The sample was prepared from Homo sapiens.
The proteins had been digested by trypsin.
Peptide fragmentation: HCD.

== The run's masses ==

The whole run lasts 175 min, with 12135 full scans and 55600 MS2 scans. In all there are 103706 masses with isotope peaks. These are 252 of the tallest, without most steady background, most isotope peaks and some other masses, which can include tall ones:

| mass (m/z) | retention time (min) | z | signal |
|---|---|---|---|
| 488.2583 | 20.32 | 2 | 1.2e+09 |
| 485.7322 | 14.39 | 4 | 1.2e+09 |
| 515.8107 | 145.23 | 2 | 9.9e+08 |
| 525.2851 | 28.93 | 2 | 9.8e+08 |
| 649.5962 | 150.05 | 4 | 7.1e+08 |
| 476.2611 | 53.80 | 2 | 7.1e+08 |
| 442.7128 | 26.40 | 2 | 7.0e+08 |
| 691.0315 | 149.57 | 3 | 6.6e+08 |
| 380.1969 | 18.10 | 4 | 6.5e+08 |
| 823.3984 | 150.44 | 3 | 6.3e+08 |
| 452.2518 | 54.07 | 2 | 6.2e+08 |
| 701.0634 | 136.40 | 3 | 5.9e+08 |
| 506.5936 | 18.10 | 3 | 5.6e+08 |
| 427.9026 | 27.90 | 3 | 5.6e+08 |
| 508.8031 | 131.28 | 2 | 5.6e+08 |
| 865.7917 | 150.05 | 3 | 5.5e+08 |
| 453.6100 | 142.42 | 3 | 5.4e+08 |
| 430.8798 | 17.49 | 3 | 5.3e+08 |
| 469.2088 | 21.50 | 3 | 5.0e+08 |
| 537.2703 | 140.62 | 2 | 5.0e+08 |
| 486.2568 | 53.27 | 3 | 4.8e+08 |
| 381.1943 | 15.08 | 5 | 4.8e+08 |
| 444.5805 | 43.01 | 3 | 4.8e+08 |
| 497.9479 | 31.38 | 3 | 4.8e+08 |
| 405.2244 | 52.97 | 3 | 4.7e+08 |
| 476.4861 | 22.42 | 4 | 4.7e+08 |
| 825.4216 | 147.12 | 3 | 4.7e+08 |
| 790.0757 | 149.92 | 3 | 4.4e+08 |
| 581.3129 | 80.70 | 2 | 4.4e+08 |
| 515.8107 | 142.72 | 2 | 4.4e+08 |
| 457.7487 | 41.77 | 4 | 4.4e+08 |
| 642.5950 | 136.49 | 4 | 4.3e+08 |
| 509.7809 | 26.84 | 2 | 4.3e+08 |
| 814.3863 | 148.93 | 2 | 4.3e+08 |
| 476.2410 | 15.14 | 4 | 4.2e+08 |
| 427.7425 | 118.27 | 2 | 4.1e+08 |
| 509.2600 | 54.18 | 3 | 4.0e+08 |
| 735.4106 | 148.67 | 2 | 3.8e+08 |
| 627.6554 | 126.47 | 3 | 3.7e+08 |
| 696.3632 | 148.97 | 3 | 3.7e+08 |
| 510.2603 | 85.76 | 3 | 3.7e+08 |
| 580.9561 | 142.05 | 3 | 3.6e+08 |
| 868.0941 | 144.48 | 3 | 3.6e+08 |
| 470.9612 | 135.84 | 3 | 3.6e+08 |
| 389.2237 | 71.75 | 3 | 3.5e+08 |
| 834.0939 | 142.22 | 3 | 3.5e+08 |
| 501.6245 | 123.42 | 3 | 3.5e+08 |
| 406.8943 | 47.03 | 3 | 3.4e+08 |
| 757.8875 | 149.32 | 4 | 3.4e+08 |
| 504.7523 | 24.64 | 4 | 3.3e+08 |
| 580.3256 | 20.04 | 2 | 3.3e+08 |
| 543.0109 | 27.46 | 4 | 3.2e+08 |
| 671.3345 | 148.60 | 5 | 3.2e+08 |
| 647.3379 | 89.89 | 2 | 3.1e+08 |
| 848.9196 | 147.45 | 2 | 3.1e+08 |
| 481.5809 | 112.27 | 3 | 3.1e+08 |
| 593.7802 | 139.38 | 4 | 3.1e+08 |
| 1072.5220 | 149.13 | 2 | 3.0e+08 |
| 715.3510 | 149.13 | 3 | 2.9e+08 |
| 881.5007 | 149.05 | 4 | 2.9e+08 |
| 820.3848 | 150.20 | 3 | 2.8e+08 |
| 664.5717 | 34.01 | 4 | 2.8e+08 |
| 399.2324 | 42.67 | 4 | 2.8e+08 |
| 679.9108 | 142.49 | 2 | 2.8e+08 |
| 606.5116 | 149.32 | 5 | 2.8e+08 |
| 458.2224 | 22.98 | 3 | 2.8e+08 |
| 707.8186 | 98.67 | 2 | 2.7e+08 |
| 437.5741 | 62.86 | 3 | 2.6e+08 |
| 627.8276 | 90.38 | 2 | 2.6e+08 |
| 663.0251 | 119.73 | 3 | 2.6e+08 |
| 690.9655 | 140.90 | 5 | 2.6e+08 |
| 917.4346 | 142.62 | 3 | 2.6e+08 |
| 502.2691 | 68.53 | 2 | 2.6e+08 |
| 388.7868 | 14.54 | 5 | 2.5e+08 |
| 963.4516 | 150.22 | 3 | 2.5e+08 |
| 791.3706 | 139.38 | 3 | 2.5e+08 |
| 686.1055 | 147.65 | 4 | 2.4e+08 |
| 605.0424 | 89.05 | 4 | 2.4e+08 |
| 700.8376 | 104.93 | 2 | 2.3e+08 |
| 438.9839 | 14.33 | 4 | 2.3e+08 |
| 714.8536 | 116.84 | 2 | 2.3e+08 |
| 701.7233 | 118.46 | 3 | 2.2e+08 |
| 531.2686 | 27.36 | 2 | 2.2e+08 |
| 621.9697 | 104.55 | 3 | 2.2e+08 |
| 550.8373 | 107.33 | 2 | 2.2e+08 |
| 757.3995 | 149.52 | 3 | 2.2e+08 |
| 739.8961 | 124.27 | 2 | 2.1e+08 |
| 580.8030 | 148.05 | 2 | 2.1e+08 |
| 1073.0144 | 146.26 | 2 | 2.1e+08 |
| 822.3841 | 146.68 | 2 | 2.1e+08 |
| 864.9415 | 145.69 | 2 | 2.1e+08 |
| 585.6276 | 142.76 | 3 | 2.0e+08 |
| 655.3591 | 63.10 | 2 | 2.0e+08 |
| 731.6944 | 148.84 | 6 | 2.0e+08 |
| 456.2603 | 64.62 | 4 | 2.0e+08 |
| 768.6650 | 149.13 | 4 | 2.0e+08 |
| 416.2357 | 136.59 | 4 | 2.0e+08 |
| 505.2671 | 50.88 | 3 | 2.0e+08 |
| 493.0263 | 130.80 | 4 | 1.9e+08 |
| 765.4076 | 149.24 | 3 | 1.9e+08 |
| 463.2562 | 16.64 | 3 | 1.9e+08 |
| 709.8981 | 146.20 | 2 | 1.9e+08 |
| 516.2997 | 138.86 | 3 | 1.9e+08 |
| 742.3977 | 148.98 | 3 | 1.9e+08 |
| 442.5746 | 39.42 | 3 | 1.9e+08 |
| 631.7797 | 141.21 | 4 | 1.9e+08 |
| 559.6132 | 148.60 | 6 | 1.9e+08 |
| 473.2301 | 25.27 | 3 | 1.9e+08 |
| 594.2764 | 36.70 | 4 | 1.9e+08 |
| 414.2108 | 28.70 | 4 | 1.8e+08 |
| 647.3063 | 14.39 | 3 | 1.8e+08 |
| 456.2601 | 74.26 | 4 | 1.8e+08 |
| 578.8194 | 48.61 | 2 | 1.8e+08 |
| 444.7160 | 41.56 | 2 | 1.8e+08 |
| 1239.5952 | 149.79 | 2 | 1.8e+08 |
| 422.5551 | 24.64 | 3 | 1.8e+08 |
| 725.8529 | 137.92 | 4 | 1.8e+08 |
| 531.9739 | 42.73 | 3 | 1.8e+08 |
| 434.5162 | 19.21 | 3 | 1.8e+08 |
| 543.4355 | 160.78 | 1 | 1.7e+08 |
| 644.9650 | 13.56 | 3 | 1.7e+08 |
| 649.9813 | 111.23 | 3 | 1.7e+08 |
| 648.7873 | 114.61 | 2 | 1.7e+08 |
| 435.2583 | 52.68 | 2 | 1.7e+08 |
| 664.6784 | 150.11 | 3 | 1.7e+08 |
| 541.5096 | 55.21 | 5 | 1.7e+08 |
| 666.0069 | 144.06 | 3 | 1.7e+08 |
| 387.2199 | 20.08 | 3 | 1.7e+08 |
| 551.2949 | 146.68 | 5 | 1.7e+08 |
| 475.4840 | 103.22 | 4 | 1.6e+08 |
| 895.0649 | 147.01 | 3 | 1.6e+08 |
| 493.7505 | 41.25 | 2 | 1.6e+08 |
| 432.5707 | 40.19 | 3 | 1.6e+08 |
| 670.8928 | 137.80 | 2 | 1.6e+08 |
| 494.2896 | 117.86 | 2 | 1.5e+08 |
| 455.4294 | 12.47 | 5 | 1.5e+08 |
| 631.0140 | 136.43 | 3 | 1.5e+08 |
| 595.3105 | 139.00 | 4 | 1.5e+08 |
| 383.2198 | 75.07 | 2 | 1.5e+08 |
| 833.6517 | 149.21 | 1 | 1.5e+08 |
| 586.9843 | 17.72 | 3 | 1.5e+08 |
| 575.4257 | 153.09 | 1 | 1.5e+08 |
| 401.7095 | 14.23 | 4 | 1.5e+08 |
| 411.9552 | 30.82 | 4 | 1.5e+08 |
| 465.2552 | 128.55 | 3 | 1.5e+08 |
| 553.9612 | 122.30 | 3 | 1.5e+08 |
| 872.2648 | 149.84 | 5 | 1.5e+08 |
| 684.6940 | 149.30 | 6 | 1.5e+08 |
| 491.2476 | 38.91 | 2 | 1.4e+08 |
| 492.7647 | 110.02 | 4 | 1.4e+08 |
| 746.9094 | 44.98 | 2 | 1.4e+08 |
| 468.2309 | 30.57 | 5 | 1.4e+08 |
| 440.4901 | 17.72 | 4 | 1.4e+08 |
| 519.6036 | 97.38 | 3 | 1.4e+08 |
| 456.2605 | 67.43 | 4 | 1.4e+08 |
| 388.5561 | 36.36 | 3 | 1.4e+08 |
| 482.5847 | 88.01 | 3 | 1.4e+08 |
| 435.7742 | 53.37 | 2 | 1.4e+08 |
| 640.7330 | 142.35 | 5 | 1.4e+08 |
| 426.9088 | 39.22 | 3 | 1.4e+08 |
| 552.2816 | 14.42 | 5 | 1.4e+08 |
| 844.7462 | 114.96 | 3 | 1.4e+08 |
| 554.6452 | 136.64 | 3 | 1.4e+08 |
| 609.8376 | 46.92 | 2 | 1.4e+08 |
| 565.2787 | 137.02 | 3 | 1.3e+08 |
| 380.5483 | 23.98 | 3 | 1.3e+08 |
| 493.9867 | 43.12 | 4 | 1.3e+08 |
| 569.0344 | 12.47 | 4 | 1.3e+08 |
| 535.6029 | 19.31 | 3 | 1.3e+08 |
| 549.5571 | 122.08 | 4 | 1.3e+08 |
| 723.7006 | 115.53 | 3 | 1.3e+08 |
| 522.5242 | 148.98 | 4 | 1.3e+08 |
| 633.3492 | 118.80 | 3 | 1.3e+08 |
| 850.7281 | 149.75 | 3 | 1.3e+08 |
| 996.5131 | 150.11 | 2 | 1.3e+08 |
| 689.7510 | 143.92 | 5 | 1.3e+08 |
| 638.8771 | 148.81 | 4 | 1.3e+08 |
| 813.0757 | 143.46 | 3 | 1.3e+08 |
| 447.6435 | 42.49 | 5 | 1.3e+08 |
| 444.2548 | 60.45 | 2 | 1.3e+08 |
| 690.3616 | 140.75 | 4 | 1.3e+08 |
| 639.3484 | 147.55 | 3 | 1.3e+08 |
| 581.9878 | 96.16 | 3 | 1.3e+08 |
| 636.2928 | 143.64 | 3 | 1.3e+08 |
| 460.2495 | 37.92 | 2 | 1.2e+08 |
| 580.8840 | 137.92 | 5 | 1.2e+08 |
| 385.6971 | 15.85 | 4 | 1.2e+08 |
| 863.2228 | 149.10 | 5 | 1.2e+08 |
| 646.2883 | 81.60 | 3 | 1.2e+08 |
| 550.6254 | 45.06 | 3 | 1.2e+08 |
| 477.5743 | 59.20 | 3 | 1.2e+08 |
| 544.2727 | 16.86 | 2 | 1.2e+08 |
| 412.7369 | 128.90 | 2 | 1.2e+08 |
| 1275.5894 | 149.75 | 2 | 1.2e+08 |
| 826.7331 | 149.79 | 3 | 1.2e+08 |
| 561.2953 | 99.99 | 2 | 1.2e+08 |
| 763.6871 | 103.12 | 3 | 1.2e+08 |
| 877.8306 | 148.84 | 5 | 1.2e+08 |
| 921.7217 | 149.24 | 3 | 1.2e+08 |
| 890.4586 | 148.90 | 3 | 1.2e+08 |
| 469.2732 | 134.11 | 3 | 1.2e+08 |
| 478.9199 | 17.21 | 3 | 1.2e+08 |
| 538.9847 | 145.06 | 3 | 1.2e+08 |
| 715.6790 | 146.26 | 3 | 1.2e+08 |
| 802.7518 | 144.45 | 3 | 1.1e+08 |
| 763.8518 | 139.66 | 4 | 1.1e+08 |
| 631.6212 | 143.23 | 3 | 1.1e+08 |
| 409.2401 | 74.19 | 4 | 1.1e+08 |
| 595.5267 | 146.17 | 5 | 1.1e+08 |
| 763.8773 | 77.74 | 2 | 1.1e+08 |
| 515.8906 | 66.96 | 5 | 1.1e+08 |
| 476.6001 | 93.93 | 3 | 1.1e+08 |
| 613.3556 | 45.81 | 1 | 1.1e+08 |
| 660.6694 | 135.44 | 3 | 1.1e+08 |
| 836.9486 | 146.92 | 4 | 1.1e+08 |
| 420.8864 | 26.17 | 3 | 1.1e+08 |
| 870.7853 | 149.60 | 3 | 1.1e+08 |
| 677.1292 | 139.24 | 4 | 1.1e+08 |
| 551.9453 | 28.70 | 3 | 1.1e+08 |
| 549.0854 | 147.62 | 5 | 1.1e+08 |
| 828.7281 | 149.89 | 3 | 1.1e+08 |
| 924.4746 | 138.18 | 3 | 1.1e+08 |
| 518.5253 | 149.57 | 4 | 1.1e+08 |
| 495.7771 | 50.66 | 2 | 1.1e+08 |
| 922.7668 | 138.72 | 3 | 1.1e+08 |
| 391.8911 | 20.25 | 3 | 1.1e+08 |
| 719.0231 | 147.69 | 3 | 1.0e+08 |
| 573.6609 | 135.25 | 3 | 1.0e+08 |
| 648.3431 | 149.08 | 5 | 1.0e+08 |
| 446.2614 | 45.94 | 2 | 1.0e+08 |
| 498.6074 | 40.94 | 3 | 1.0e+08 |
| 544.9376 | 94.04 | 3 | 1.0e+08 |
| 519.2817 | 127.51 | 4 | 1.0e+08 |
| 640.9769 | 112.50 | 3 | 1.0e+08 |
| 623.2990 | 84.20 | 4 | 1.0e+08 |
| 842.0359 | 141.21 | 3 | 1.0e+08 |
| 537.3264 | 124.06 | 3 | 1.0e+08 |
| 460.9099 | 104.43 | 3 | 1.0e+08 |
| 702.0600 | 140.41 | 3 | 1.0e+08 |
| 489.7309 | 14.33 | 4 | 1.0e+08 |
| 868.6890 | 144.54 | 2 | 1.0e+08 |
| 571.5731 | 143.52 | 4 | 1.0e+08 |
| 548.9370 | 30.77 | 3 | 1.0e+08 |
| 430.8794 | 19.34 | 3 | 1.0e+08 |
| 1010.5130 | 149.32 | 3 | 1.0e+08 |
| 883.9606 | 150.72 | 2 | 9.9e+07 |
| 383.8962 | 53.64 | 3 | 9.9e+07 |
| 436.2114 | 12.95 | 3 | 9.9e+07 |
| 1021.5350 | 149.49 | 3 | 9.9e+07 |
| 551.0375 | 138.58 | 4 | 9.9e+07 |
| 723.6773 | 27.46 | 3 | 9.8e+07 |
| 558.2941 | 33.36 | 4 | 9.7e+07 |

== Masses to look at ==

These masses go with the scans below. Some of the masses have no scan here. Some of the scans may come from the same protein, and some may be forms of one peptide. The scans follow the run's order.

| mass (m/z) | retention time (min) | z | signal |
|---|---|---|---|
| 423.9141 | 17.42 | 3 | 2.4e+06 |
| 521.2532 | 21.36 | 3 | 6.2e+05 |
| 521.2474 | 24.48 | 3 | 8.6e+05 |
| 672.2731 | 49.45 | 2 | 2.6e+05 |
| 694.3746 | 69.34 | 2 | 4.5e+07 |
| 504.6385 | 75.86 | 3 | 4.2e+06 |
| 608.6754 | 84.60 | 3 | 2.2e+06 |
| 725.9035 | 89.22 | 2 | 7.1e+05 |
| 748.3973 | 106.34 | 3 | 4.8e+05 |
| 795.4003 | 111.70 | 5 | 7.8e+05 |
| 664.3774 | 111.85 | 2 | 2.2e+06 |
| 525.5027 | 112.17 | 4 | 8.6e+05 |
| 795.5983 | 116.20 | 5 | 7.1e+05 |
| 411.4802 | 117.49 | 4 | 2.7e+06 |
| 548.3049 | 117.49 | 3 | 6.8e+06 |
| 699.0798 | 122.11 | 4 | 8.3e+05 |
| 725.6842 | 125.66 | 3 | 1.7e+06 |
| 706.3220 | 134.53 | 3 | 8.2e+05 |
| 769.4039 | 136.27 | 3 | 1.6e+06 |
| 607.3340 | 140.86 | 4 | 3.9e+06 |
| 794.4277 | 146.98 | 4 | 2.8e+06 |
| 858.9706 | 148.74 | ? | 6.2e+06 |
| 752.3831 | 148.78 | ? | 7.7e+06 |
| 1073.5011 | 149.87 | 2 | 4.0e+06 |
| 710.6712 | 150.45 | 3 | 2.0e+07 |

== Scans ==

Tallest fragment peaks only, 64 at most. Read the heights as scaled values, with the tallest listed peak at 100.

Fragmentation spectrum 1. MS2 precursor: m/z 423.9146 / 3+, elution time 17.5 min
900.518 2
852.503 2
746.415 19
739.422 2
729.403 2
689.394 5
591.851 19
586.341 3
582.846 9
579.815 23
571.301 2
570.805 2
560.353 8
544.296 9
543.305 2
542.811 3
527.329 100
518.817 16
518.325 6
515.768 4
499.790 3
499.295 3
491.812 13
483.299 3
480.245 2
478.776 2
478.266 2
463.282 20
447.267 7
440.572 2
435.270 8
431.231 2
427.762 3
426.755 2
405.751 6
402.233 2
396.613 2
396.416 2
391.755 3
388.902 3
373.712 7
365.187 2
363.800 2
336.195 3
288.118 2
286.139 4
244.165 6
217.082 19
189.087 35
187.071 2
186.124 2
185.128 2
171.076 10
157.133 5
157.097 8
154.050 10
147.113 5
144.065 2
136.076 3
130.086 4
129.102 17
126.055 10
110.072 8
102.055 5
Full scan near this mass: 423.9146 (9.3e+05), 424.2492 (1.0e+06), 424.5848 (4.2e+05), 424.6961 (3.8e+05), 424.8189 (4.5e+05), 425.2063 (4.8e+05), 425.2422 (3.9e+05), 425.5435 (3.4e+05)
Fragment ions: y1 at 147.113; y2 at 244.165; y7++ at 435.270; y8++ at 491.812; y9++ at 527.329; y10++ at 591.851; b2 at 217.082; b3 at 288.118; y1-H2O at 129.102; y1-NH3 at 130.086; y6-NH3 at 739.422; y7-NH3 at 852.503; y7-NH3++ at 426.755; y8-NH3++ at 483.299; y9-H2O++ at 518.325; y9-NH3++ at 518.817; y10-H2O++ at 582.846; a2 at 189.087; int. AI-CO at 157.133; int. AI at 185.128; immonium E at 102.055
Peptide: SEAIIARREPK
Confidence: confident
Protein: C-Jun-amino-terminal kinase-interacting protein 3 (MAPK8IP3, Q9UPT6)

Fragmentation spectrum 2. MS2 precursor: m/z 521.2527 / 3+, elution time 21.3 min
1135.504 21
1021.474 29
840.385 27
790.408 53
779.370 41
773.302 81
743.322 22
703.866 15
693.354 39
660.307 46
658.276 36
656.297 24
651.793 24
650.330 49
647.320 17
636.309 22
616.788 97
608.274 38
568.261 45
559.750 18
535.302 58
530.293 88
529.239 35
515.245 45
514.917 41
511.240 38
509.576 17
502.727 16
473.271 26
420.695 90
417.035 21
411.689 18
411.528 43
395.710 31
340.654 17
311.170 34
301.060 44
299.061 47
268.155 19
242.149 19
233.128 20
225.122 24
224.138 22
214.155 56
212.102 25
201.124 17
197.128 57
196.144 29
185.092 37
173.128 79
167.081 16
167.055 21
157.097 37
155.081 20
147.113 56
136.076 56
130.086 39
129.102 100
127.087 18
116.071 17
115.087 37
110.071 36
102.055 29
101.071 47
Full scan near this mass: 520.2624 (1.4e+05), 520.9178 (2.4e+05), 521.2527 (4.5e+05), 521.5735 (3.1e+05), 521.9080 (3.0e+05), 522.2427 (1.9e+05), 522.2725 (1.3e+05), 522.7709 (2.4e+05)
Fragment ions: y1 at 147.113; y4 at 535.302; y4++ at 268.155; y5 at 650.330; y6 at 779.370; y9 at 1021.474; y9++ at 511.240; y10++ at 568.261; y11++ at 616.788; y11+++ at 411.528; y12++ at 660.307; b2 at 242.149; y1-H2O at 129.102; y1-NH3 at 130.086; y9-NH3++ at 502.727; y10-NH3++ at 559.750; y11-NH3++ at 608.274; y12-NH3++ at 651.793; b2-H2O at 224.138; b2-NH3 at 225.122; b3-H2O at 311.170; b7-H2O at 636.309; a1 at 101.071; a2 at 214.155; p-H2O+++ at 514.917; p-NH3+++ at 515.245; immonium E at 102.055
Peptide: QLSPNGGQEDTRMK with an M+1 precursor
Confidence: confident
Protein: C-Jun-amino-terminal kinase-interacting protein 3 (MAPK8IP3, Q9UPT6)

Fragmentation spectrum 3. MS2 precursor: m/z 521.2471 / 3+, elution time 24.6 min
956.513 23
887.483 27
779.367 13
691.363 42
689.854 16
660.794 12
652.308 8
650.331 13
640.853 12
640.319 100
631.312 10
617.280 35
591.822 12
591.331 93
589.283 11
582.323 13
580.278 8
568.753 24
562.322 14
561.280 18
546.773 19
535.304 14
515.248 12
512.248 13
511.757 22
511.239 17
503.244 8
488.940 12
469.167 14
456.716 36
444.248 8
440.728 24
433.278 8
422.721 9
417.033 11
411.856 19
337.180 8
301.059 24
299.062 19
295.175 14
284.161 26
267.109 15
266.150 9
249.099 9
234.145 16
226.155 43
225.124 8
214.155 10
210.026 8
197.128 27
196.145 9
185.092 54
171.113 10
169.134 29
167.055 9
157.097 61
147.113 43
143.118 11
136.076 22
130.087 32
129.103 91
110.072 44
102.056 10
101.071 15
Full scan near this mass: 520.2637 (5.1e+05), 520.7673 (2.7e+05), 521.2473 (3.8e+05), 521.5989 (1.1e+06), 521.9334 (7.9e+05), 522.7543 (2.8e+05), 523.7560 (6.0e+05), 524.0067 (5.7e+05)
Fragment ions: y1 at 147.113; y4 at 535.304; y5 at 650.331; y6 at 779.367; y9++ at 511.239; y10++ at 568.753; y11++ at 617.280; y11+++ at 411.856; y12++ at 660.794; y1-H2O at 129.103; y1-NH3 at 130.087; b2-NH3 at 225.124; b6-H2O at 580.278; a1 at 101.071; a2 at 214.155; p-H2O+++ at 515.248; immonium E at 102.056
Peptide: QLSPN(deam)GGQEDTRMK
Confidence: confident
Protein: C-Jun-amino-terminal kinase-interacting protein 3 (MAPK8IP3, Q9UPT6)

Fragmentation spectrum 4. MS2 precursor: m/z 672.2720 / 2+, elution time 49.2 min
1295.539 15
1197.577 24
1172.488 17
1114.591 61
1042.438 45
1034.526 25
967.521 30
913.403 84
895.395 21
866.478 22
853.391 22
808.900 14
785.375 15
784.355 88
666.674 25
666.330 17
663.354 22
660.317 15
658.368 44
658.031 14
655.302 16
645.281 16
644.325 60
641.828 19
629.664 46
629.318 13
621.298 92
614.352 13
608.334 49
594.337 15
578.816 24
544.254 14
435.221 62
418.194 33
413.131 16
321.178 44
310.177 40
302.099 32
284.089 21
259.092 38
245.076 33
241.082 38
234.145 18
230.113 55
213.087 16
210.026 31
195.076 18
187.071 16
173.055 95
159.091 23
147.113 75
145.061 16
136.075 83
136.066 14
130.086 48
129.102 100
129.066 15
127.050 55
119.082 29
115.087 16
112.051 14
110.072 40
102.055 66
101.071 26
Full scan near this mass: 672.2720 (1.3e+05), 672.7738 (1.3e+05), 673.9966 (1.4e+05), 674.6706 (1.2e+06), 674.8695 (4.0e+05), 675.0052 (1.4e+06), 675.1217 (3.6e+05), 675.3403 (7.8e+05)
Fragment ions: y1 at 147.113; y2 at 234.145; y3 at 321.178; y4 at 435.221; y5 at 621.298; y6 at 784.355; y7 at 913.403; y8 at 1042.438; b2 at 173.055; b3 at 302.099; y1-H2O at 129.102; y1-NH3 at 130.086; y4-NH3 at 418.194; y7-H2O at 895.395; b3-H2O at 284.089; b4-H2O at 413.131; a2 at 145.061; int. EE-H2O at 241.082; int. DE at 245.076; int. EE at 259.092; immonium E at 102.055; immonium Y at 136.075; immonium W at 159.091
Peptide: GDEEEYWNSSK
Confidence: confident
Protein: Spermatogenesis-defective protein 39 homolog (VIPAS39, Q9H9C1)

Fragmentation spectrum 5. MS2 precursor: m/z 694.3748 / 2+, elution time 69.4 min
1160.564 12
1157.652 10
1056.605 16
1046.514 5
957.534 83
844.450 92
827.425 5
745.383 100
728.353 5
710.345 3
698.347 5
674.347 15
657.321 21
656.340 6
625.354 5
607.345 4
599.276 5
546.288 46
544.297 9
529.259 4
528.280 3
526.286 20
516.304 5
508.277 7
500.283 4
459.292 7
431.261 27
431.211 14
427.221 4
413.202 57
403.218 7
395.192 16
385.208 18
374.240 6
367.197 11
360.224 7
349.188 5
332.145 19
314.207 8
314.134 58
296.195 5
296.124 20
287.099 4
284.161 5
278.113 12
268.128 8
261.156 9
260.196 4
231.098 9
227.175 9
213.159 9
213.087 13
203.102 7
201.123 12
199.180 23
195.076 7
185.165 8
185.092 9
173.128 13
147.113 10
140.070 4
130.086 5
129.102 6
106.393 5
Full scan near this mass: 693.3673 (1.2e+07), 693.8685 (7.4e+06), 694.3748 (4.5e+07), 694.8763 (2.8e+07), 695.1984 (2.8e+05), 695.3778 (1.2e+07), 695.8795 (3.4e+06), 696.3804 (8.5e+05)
Fragment ions: nothing assigned
Peptide: unidentified

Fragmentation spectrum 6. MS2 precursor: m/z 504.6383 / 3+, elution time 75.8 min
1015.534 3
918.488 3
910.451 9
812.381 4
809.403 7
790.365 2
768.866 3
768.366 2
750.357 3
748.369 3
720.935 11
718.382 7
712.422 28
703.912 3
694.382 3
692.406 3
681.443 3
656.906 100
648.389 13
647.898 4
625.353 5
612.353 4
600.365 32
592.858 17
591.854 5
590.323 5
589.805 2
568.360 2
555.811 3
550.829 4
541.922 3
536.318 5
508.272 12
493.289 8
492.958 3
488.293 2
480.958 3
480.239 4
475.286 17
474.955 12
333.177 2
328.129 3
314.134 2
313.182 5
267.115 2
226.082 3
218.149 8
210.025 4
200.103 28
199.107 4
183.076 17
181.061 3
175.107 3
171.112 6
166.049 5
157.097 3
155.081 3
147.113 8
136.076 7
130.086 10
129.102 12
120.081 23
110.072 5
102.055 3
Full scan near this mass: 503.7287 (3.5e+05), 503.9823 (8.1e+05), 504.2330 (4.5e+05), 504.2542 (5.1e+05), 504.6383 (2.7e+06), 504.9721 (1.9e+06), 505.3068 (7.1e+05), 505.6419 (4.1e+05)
Fragment ions: y1 at 147.113; y5 at 590.323; y6 at 718.382; y9++ at 550.829; y10++ at 600.365; y11++ at 656.906; y12++ at 720.935; y12+++ at 480.958; b2 at 200.103; b5 at 568.360; b6 at 681.443; y1-H2O at 129.102; y1-NH3 at 130.086; y10-NH3++ at 591.854; y11-H2O++ at 647.898; y11-NH3++ at 648.389; y12-NH3++ at 712.422; b2-NH3 at 183.076; immonium E at 102.055
Peptide: AQIVRLLQERTGK
Confidence: confident
Protein: Probable phospholipid-transporting ATPase IIA (ATP9A, O75110)

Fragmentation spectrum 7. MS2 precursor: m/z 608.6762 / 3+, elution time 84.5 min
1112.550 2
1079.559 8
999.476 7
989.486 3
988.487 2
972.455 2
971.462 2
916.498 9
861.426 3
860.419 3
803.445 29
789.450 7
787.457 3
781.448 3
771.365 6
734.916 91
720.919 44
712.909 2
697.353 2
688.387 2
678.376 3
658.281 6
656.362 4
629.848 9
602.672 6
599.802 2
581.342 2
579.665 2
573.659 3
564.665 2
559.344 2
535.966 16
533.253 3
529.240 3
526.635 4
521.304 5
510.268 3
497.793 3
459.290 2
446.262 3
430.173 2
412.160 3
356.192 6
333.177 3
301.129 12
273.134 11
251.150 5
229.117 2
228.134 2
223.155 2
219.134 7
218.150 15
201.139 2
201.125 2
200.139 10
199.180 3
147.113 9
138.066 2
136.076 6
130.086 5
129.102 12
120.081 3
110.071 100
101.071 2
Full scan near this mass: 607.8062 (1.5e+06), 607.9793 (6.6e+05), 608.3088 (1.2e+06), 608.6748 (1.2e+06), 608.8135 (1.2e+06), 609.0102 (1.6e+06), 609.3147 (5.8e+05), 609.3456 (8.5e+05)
Fragment ions: y2 at 219.134; y3 at 356.192; b8++ at 497.793; b10++ at 629.848; b11++ at 678.376; b12++ at 734.916; b13++ at 803.445; y2-H2O at 201.125; a2 at 199.180; p-H2O+++ at 602.672; int. IH-CO at 223.155; int. IH at 251.150; immonium Q at 101.071; immonium H at 110.071; immonium Y at 136.076
Peptide: IIQTRRPEYTPIHLS
Confidence: probable
Protein: Calcipressin-1 (RCAN1, P53805)

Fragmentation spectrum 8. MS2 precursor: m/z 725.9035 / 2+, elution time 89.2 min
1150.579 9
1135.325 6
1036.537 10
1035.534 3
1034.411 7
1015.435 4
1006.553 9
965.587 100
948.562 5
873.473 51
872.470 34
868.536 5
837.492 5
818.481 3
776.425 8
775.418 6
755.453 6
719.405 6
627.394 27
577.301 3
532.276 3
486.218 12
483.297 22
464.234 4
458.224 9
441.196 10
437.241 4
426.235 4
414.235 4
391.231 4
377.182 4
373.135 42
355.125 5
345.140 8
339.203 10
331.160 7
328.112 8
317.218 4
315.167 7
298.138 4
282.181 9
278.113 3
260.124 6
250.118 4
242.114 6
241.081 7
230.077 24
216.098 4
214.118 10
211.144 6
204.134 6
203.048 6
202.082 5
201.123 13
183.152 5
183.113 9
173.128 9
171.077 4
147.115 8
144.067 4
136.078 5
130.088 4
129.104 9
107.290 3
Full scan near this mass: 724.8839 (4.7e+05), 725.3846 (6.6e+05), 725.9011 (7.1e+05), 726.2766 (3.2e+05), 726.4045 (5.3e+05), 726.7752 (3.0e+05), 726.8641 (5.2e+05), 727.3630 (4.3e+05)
Fragment ions: y1 at 147.115; y5 at 627.394; y6 at 755.453; y7 at 868.536; y8 at 965.587; y8++ at 483.297; b1 at 144.067; b3 at 373.135; b4 at 486.218; y1-NH3 at 130.088; y8-NH3 at 948.562; b2-H2O at 241.081; b3-H2O at 355.125; a3 at 345.140; a4 at 458.224; int. PLQ at 339.203
Peptide: (ac)-TDNIPLQPVRQK
Confidence: confident
Protein: Probable phospholipid-transporting ATPase IIA (ATP9A, O75110)

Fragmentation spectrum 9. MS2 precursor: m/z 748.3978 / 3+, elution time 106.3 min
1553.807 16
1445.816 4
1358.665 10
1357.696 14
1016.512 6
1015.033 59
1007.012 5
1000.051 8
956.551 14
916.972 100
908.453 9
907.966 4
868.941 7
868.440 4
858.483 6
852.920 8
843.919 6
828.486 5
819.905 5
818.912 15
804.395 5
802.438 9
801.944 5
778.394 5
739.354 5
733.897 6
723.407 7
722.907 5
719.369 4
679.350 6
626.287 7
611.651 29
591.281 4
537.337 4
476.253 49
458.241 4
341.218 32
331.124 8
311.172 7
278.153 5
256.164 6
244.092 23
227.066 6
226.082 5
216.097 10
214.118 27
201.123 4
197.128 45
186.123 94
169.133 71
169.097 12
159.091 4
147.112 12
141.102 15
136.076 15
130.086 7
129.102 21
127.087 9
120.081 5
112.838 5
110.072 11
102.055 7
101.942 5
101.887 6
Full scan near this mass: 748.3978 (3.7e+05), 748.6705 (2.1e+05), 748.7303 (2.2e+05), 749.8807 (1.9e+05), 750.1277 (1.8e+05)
Fragment ions: y1 at 147.112; y2 at 278.153; y4 at 476.253; y5 at 591.281; y6 at 719.369; y13++ at 818.912; y14++ at 868.440; y15++ at 916.972; y17++ at 1015.033; b2 at 214.118; b3 at 311.172; y1-H2O at 129.102; y1-NH3 at 130.086; y4-H2O at 458.241; y15-H2O++ at 907.966; y15-NH3++ at 908.453; a2 at 186.123; int. VP-CO at 169.133; int. VP at 197.128; immonium E at 102.055; immonium Y at 136.076; y14++ M+1 at 868.941
Peptide: NVPVPVYC(cam)RPLVEKDPTMK with an M+1 precursor
Confidence: confident
Protein: C-Jun-amino-terminal kinase-interacting protein 3 (MAPK8IP3, Q9UPT6)

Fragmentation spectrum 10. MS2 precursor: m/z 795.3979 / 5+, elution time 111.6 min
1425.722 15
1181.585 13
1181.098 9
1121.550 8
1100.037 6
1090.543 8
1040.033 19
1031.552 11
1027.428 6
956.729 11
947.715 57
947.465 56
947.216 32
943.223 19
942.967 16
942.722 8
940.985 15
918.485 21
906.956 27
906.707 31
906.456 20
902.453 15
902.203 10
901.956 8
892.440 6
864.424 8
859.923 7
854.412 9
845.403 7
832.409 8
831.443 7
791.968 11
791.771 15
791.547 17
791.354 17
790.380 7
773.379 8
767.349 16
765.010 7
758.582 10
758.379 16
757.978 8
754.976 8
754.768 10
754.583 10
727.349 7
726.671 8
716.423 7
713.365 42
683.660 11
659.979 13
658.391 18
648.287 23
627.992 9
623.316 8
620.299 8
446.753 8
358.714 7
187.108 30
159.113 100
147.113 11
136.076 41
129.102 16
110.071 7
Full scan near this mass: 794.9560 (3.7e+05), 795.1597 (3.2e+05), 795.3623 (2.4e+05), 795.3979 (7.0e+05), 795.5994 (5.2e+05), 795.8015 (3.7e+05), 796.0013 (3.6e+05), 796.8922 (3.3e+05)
Fragment ions: y1 at 147.113; y12 at 1425.722; y12++ at 713.365; y16++ at 940.985; y18++ at 1040.033; y33^5 at 757.978; b2 at 187.108; b17++ at 947.465; b21+++ at 773.379; y1-H2O at 129.102; a2 at 159.113; immonium H at 110.071; immonium Y at 136.076
Peptide: SVYGLQNDIRSHSPTHTPTPETKPPTEDELQQQIK with an M+1 precursor
Confidence: possible
Protein: Regulator of G-protein signaling 7 (RGS7, P49802), if the peptide is right

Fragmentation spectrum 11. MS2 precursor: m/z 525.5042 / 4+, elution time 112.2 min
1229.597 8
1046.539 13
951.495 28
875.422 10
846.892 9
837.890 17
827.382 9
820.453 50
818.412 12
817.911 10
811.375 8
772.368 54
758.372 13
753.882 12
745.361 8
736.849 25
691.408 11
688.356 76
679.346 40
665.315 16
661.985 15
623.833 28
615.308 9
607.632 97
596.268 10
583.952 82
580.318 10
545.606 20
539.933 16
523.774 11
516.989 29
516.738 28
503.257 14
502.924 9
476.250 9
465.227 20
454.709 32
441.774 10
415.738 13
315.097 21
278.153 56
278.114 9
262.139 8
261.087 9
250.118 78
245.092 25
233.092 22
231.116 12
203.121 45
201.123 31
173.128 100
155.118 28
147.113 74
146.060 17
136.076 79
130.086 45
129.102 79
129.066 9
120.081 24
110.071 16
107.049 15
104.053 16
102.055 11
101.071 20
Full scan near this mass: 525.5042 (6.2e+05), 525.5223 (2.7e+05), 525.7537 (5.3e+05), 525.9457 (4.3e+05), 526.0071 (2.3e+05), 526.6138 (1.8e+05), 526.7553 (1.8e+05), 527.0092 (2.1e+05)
Fragment ions: y1 at 147.113; y2 at 278.153; y7++ at 454.709; y11+++ at 465.227; y12++ at 753.882; y12+++ at 502.924; y13++ at 817.911; y13+++ at 545.606; y14++ at 875.422; y14+++ at 583.952; y15+++ at 607.632; y16+++ at 661.985; b2 at 278.114; y1-H2O at 129.102; y1-NH3 at 130.086; y12-NH3++ at 745.361; b2-NH3 at 261.087; b14-NH3++ at 837.890; a2 at 250.118; int. IS-CO at 173.128; int. IS at 201.123; immonium Q at 101.071; immonium E at 102.055; immonium M at 104.053; immonium Y at 136.076; y12+++ M+1 at 503.257; y13++ M+1 at 818.412
Peptide: NYADQISRLEERESEMK with an M+1 precursor
Confidence: confident
Protein: C-Jun-amino-terminal kinase-interacting protein 3 (MAPK8IP3, Q9UPT6)

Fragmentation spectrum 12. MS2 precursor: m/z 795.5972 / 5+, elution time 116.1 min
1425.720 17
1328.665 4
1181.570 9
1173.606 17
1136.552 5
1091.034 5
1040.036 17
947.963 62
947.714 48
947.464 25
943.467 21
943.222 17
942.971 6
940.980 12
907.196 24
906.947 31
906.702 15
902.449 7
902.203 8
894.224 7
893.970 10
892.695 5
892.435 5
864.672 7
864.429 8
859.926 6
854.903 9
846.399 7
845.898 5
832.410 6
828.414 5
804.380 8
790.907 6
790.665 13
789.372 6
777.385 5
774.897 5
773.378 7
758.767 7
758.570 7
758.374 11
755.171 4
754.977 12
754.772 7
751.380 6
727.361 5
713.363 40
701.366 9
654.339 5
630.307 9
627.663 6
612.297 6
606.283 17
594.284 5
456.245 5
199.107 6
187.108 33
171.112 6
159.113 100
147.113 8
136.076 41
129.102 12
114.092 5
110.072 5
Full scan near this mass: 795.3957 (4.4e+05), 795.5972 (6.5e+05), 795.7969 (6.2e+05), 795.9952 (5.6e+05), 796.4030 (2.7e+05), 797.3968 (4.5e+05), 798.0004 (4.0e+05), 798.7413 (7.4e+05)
Fragment ions: y1 at 147.113; y11 at 1328.665; y12 at 1425.720; y12++ at 713.363; y16++ at 940.980; y16+++ at 627.663; y18++ at 1040.036; b2 at 187.108; b15++ at 828.414; b17++ at 947.464; b21+++ at 773.378; y1-H2O at 129.102; a2 at 159.113; int. PETK at 456.245; immonium H at 110.072; immonium Y at 136.076; b17++ M+1 at 947.963
Peptide: SVYGLQNDIRSHSPTHTPTPETKPPTEDELQQQIK with an M+2 precursor
Confidence: possible
Alternatives: SVYGLQN(deam)DIRSHSPTHTPTPETKPPTEDELQQQIK with an M+1 precursor (possible); SVYGLQ(deam)NDIRSHSPTHTPTPETKPPTEDELQQQIK with an M+1 precursor (unlikely)
The 1 Da shift has two readings: isotope or deamidation.
Protein: Regulator of G-protein signaling 7 (RGS7, P49802)

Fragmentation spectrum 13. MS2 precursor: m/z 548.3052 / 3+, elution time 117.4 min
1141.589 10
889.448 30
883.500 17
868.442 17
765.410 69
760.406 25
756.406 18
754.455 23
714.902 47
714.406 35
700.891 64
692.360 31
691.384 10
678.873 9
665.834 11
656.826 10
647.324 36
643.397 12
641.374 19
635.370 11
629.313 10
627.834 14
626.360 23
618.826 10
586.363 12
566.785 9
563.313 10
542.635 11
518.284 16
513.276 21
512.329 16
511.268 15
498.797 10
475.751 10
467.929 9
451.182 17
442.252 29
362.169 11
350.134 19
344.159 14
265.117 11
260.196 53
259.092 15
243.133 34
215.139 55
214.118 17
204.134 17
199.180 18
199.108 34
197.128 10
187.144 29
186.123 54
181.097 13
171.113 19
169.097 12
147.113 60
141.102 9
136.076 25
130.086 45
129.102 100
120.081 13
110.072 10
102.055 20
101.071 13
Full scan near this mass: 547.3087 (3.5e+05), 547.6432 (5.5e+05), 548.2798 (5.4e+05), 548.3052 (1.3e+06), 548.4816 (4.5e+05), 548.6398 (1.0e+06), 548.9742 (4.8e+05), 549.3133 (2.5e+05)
Fragment ions: y1 at 147.113; y2 at 260.196; y4 at 518.284; y5 at 647.324; y6 at 760.406; y7 at 889.448; y11++ at 700.891; y12++ at 765.410; b2 at 243.133; b4 at 513.276; b5 at 626.360; b6 at 754.455; b7 at 883.500; b7++ at 442.252; b8++ at 498.797; b9++ at 563.313; b10++ at 627.834; b11++ at 692.360; y1-H2O at 129.102; y1-NH3 at 130.086; y5-H2O at 629.313; y12-H2O++ at 756.406; b10-H2O++ at 618.826; a2 at 215.139; int. EE at 259.092; int. NRIK at 512.329; immonium E at 102.055
Peptide: LENRIKELEEELK
Confidence: confident
Protein: C-Jun-amino-terminal kinase-interacting protein 3 (MAPK8IP3, Q9UPT6)

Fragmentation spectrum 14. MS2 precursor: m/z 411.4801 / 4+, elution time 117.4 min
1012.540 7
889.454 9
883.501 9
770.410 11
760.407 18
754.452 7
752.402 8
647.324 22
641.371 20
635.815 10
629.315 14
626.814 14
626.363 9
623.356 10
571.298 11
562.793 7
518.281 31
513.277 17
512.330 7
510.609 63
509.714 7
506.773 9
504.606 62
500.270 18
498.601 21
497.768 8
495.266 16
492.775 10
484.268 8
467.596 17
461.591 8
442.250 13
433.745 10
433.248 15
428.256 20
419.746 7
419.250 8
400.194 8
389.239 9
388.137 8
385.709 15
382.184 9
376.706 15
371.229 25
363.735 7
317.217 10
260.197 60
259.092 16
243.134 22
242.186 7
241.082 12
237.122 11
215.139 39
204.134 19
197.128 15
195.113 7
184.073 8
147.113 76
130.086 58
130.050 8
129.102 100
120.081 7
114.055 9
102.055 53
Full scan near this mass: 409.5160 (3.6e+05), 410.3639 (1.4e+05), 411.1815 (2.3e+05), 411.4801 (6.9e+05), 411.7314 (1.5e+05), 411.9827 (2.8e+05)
Same neutral mass as scan 13, in a different charge state and at about the same time. Recurring here: that scan's b7, b7++, y1, y2, y4, y5, y6 and y7.
Fragment ions: y1 at 147.113; y2 at 260.197; y3 at 389.239; y4 at 518.281; y5 at 647.324; y6 at 760.407; y7 at 889.454; y11+++ at 467.596; y12+++ at 510.609; b2 at 243.134; b4 at 513.277; b5 at 626.363; b6 at 754.452; b7 at 883.501; b7++ at 442.250; y1-H2O at 129.102; y1-NH3 at 130.086; y2-H2O at 242.186; y3-H2O at 371.229; y4-H2O at 500.270; y5-H2O at 629.315; b4-H2O at 495.266; b7-H2O++ at 433.248; a2 at 215.139; int. EE-H2O at 241.082; int. EE at 259.092; int. ENR-H2O at 382.184; int. EEE at 388.137; int. ENR at 400.194; int. NRIK at 512.330; immonium E at 102.055
Peptide: LENRIKELEEELK
Confidence: confident
Protein: C-Jun-amino-terminal kinase-interacting protein 3 (MAPK8IP3, Q9UPT6)

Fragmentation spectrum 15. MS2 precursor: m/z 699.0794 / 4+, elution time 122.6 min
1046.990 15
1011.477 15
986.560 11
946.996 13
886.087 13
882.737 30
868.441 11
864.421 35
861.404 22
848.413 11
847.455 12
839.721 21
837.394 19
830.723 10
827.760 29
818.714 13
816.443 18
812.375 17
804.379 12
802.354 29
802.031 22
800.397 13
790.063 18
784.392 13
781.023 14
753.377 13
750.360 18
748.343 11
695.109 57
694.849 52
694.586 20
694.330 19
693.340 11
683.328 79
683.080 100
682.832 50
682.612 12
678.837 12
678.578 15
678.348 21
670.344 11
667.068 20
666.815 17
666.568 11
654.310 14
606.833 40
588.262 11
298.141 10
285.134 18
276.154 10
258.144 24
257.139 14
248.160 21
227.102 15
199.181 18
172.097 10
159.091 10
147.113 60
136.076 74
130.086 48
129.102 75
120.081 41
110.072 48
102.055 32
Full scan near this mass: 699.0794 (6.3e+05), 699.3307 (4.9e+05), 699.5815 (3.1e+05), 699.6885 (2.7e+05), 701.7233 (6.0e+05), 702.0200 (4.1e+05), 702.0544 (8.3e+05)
Fragment ions: y1 at 147.113; y2 at 248.160; y11++ at 654.310; y13++ at 812.375; y17++ at 1046.990; y22+++ at 886.087; b2 at 285.134; b5 at 588.262; y1-H2O at 129.102; y1-NH3 at 130.086; b6-H2O at 683.328; a2 at 257.139; p-CH4SO++++ at 683.080; p-H2O++++ at 694.586; immonium E at 102.055; immonium H at 110.072; immonium F at 120.081; immonium Y at 136.076
Peptide: HFVGM(ox)LPEKDC(cam)RYALYDASFETK
Confidence: probable
Protein: Destrin (DSTN, P60981)

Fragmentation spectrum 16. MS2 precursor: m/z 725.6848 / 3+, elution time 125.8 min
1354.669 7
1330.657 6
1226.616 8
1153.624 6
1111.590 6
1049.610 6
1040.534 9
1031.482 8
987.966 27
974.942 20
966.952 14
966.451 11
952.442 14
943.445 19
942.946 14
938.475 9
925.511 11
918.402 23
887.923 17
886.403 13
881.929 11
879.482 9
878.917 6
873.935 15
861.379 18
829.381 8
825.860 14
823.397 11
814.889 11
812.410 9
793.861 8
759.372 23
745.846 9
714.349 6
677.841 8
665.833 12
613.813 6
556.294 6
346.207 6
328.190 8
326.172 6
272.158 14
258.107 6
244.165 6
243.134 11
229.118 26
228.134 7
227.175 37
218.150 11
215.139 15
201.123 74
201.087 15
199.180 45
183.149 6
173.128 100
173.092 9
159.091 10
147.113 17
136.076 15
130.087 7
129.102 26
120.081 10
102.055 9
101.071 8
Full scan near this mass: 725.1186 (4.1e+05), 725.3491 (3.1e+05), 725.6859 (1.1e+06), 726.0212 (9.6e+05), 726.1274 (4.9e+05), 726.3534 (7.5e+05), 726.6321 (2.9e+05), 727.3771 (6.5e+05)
Fragment ions: y1 at 147.113; y2 at 218.150; y3 at 346.207; y9 at 1111.590; y9++ at 556.294; y10 at 1226.616; y10++ at 613.813; y11 at 1354.669; y11++ at 677.841; y12++ at 759.372; y13++ at 823.397; y14++ at 887.923; y15++ at 952.442; y16++ at 987.966; b2 at 201.123; b3 at 272.158; y1-H2O at 129.102; y1-NH3 at 130.087; y13-NH3++ at 814.889; y14-H2O++ at 878.917; y15-H2O++ at 943.445; a2 at 173.128; a3 at 244.165; int. AE-CO at 173.092; int. AE at 201.087; int. VQ at 228.134; int. EQ at 258.107; immonium Q at 101.071; immonium E at 102.055; immonium F at 120.081; immonium Y at 136.076
Peptide: SLAEEQYQDFEARYVQAK
Confidence: confident
Protein: Probable phospholipid-transporting ATPase IIA (ATP9A, O75110)

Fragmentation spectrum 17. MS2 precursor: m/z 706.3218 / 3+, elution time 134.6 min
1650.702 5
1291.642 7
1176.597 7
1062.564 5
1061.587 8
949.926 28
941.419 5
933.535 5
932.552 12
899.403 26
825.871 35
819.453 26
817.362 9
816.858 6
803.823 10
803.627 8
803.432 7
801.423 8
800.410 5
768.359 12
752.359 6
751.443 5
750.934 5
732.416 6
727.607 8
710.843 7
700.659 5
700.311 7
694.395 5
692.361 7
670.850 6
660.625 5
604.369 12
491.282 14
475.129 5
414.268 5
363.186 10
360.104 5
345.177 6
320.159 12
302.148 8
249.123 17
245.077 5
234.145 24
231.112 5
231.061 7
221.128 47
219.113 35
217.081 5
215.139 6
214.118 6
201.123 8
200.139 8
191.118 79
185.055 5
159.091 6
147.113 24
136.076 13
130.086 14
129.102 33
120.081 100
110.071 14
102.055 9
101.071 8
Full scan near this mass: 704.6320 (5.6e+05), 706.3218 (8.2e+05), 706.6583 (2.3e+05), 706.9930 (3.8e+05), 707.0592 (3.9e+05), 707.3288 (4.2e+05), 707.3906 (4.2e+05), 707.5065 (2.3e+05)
Fragment ions: y1 at 147.113; y2 at 234.145; y3 at 363.186; y4 at 491.282; y5 at 604.369; y6 at 732.416; y7 at 819.453; y8 at 932.552; y9 at 1061.587; y10 at 1176.597; y11 at 1291.642; y12++ at 710.843; y13++ at 768.359; y14 at 1650.702; y14++ at 825.871; y15++ at 899.403; y16++ at 949.926; b2 at 219.113; b3 at 320.159; y1-H2O at 129.102; y1-NH3 at 130.086; y3-H2O at 345.177; y14-H2O++ at 816.858; y14-NH3++ at 817.362; y16-NH3++ at 941.419; b3-H2O at 302.148; a2 at 191.118; p-H2O+++ at 700.311; p-NH3+++ at 700.659; int. LS at 201.123; int. ES at 217.081; int. FT-CO at 221.128; int. DD at 231.061; int. FT-H2O at 231.112; int. DE at 245.077; int. FT at 249.123; int. DDE at 360.104; int. DDED at 475.129; immonium Q at 101.071; immonium E at 102.055; immonium F at 120.081
Peptide: AFTFDDEDDELSQLKESK
Confidence: confident
Protein: Spermatogenesis-defective protein 39 homolog (VIPAS39, Q9H9C1)

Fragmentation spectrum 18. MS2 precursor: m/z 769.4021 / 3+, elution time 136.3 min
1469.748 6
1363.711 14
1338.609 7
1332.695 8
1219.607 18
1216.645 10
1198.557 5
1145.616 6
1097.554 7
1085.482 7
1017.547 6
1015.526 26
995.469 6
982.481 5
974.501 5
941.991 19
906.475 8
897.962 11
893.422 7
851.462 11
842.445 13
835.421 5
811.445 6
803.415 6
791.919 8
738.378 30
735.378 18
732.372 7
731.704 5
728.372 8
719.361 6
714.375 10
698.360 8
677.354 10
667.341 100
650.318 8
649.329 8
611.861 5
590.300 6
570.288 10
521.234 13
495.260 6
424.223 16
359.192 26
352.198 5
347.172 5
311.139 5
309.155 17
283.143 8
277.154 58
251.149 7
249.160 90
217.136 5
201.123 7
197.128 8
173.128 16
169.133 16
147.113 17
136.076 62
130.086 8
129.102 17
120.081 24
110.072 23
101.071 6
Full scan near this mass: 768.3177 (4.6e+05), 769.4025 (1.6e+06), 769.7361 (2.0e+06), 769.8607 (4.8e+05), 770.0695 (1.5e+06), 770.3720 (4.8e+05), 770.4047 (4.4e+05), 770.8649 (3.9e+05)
Fragment ions: y1 at 147.113; y3 at 359.192; y5 at 570.288; y6 at 667.341; y7 at 738.378; y8 at 851.462; y12 at 1219.607; y13 at 1332.695; y14 at 1469.748; y14++ at 735.378; y15++ at 791.919; y16++ at 842.445; y17++ at 906.475; y18++ at 941.991; y19++ at 1015.526; y19+++ at 677.354; y20+++ at 731.704; b2 at 277.154; b3 at 424.223; b4 at 495.260; b8 at 974.501; b13++ at 728.372; y1-H2O at 129.102; y1-NH3 at 130.086; y6-H2O at 649.329; y6-NH3 at 650.318; y17-NH3++ at 897.962; b13-H2O++ at 719.361; a2 at 249.160; int. LH at 251.149; int. YF-CO at 283.143; int. PPN at 309.155; int. YF at 311.139; int. FAQ at 347.172; int. TLH at 352.198; int. PPNPD at 521.234; immonium Q at 101.071; immonium H at 110.072; immonium F at 120.081; immonium Y at 136.076
Peptide: LYFAQTLHIGSSHLAPPNPDK
Confidence: confident
Protein: Calcipressin-1 (RCAN1, P53805)

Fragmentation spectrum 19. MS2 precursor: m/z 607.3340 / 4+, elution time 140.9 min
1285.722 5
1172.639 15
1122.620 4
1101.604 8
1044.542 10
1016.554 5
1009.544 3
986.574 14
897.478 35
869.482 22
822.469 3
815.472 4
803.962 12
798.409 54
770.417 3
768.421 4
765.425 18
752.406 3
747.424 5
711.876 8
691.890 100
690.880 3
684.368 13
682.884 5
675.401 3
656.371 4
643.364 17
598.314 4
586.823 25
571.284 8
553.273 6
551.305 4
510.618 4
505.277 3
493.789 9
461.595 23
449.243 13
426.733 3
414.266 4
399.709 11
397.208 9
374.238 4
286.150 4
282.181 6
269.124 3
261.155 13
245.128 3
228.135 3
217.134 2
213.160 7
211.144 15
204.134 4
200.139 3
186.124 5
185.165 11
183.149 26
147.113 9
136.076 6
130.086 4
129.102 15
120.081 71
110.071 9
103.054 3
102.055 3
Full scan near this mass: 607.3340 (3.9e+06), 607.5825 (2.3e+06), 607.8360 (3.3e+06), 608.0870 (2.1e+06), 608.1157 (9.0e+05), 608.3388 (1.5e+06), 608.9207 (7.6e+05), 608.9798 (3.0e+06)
Fragment ions: y1 at 147.113; y2 at 204.134; y3 at 261.155; y4 at 374.238; y10 at 986.574; y10++ at 493.789; y11 at 1101.604; y11++ at 551.305; y12 at 1172.639; y12++ at 586.823; y13 at 1285.722; y13++ at 643.364; y14++ at 691.890; y14+++ at 461.595; y15++ at 765.425; y15+++ at 510.618; b2 at 286.150; b5 at 571.284; b6 at 684.368; b7 at 798.409; b7++ at 399.709; b8 at 897.478; b8++ at 449.243; b9 at 1044.542; y1-H2O at 129.102; y1-NH3 at 130.086; y2-H2O at 186.124; y14-H2O++ at 682.884; b2-NH3 at 269.124; b5-H2O at 553.273; b13-H2O++ at 711.876; a1 at 102.055; a6 at 656.371; a7 at 770.417; a8 at 869.482; a9 at 1016.554; int. PL-CO at 183.149; int. LN-CO at 200.139; int. PL at 211.144; int. FP-CO at 217.134; int. LN at 228.135; int. FP at 245.128; int. PLA at 282.181; int. PLAD at 397.208; immonium F at 120.081
Peptide: ERPTSLNVFPLADGTVRAQIGGK
Confidence: confident
Protein: C-Jun-amino-terminal kinase-interacting protein 3 (MAPK8IP3, Q9UPT6)

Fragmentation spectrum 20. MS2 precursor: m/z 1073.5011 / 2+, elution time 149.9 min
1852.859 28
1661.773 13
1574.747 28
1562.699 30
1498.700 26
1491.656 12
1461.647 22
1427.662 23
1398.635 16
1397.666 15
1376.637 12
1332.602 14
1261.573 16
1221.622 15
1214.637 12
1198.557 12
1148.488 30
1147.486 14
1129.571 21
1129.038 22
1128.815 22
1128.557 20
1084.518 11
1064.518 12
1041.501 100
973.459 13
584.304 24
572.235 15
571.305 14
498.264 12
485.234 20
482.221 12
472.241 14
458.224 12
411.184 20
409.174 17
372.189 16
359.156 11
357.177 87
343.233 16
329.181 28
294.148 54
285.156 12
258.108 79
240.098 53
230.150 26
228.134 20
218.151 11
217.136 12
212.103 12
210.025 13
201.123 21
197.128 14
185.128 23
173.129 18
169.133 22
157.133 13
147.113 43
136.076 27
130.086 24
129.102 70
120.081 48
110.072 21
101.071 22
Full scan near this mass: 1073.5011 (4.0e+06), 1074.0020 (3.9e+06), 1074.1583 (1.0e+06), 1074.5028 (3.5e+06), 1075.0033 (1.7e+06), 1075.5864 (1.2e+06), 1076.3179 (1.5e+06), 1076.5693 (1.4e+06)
Fragment ions: y1 at 147.113; y2 at 294.148; y3 at 409.174; y4 at 572.235; y10 at 1376.637; y11 at 1491.656; y12 at 1562.699; y13 at 1661.773; y16++ at 973.459; b3 at 258.108; b4 at 357.177; b5 at 485.234; b6 at 584.304; b14 at 1574.747; b16 at 1852.859; y1-H2O at 129.102; y1-NH3 at 130.086; y2-CH4SO at 230.150; y8-CH4SO at 1084.518; y11-CH4SO at 1427.662; y12-CH4SO at 1498.700; b3-H2O at 240.098; a4 at 329.181; p-CH4SO++ at 1041.501; int. VQ at 228.134; int. GVQ at 285.156; int. SGVQ at 372.189; immonium Q at 101.071; immonium F at 120.081; immonium Y at 136.076
Peptide: (ac)-ASGVQVADEVC(cam)RIFYDM(ox)K
Confidence: confident
Protein: Destrin (DSTN, P60981)

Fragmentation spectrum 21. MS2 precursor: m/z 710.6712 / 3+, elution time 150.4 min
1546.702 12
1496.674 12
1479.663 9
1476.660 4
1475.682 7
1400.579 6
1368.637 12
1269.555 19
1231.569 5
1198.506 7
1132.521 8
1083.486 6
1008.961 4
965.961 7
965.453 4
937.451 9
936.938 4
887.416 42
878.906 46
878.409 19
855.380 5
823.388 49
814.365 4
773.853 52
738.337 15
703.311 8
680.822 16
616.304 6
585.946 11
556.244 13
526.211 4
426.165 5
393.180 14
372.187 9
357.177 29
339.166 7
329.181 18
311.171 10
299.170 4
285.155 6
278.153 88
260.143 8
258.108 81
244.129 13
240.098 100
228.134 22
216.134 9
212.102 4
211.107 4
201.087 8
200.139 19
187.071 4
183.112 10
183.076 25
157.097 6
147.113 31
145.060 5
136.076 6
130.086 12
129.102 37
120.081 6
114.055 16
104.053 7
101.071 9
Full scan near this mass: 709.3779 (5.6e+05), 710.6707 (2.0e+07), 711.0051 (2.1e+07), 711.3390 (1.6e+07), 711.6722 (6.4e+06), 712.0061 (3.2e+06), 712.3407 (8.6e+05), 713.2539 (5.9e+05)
Relative to scan 20, the neutral mass is about 16.00 Da lighter. Shared peaks include that scan's b3, b4 and y1. Shifted by that mass, divided by the ion's charge: that scan's y2 to 278.153, y3 to 393.180, y4 to 556.244, y12 to 1546.702, y16++ to 965.453.
Fragment ions: y1 at 147.113; y2 at 278.153; y3 at 393.180; y4 at 556.244; y5 at 703.311; y8 at 1132.521; y9++ at 616.304; y10++ at 680.822; y11++ at 738.337; y12 at 1546.702; y12++ at 773.853; y13++ at 823.388; y14++ at 887.416; y16++ at 965.453; b1 at 114.055; b2 at 201.087; b3 at 258.108; b4 at 357.177; y1-H2O at 129.102; y1-NH3 at 130.086; y2-H2O at 260.143; y14-H2O++ at 878.409; y14-NH3++ at 878.906; b2-H2O at 183.076; b3-H2O at 240.098; b4-H2O at 339.166; a4 at 329.181; int. SG at 145.060; int. GV at 157.097; int. AD at 187.071; int. VQ-CO at 200.139; int. VQ at 228.134; int. SGV at 244.129; int. GVQ at 285.155; int. QVA at 299.170; int. SGVQ at 372.187; int. FYD at 426.165; immonium Q at 101.071; immonium M at 104.053; immonium F at 120.081; immonium Y at 136.076; y16++ M+1 at 965.961
Peptide: (ac)-ASGVQVADEVC(cam)RIFYDMK
Confidence: confident
Protein: Destrin (DSTN, P60981)

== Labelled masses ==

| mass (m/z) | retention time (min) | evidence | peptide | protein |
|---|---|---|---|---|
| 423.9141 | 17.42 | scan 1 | SEAIIARREPK | MAPK8IP3 |
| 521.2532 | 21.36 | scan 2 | QLSPNGGQEDTRMK with an M+1 precursor | MAPK8IP3 |
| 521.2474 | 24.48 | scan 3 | QLSPN(deam)GGQEDTRMK | MAPK8IP3 |
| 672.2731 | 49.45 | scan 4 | GDEEEYWNSSK | VIPAS39 |
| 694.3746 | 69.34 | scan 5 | unknown | - |
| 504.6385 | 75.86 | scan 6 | AQIVRLLQERTGK | ATP9A |
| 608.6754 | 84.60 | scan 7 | IIQTRRPEYTPIHLS | RCAN1 |
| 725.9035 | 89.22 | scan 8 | (ac)-TDNIPLQPVRQK | ATP9A |
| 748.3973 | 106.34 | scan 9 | NVPVPVYC(cam)RPLVEKDPTMK with an M+1 precursor | MAPK8IP3 |
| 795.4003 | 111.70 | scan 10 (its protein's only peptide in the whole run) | SVYGLQNDIRSHSPTHTPTPETKPPTEDELQQQIK with an M+1 precursor (uncertain) | RGS7, if the peptide is right (rests on one peptide) |
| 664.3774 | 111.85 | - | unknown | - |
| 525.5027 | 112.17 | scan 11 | NYADQISRLEERESEMK with an M+1 precursor | MAPK8IP3 |
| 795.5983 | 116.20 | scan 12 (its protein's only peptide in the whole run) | SVYGLQNDIRSHSPTHTPTPETKPPTEDELQQQIK with an M+2 precursor (uncertain) | RGS7 (rests on one peptide) |
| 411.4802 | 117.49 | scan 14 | LENRIKELEEELK | MAPK8IP3 |
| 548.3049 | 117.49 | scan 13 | LENRIKELEEELK | MAPK8IP3 |
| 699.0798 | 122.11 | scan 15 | HFVGM(ox)LPEKDC(cam)RYALYDASFETK | DSTN |
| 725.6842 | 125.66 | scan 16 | SLAEEQYQDFEARYVQAK | ATP9A |
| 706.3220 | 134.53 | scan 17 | AFTFDDEDDELSQLKESK | VIPAS39 |
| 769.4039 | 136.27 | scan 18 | LYFAQTLHIGSSHLAPPNPDK | RCAN1 |
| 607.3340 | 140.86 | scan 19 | ERPTSLNVFPLADGTVRAQIGGK | MAPK8IP3 |
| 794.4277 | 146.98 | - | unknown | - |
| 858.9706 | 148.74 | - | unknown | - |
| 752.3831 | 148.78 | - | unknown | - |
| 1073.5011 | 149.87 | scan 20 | (ac)-ASGVQVADEVC(cam)RIFYDM(ox)K | DSTN |
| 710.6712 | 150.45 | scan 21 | (ac)-ASGVQVADEVC(cam)RIFYDMK | DSTN |

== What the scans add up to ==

- Scans 1, 2, 3, 9, 11, 13, 14 and 19: 6 peptides of C-Jun-amino-terminal kinase-interacting protein 3 (MAPK8IP3, Q9UPT6). These scans cover residues 142-158, 203-225, 472-484, 488-498 and 674-706 of its 1336 residues.
- Scans 4 and 17: 2 peptides of Spermatogenesis-defective protein 39 homolog (VIPAS39, Q9H9C1). These scans cover residues 6-16 and 19-36 of its 493 residues.
- Scans 6, 8 and 16: 3 peptides of Probable phospholipid-transporting ATPase IIA (ATP9A, O75110). These scans cover residues 2-13, 605-622 and 766-778 of its 1047 residues.
- Scans 7 and 18: 2 peptides of Calcipressin-1 (RCAN1, P53805). These scans cover residues 138-158 and 238-252 of its 252 residues.
- Scans 15, 20 and 21: 2 peptides of Destrin (DSTN, P60981). These scans cover residues 2-19 and 70-92 of its 165 residues.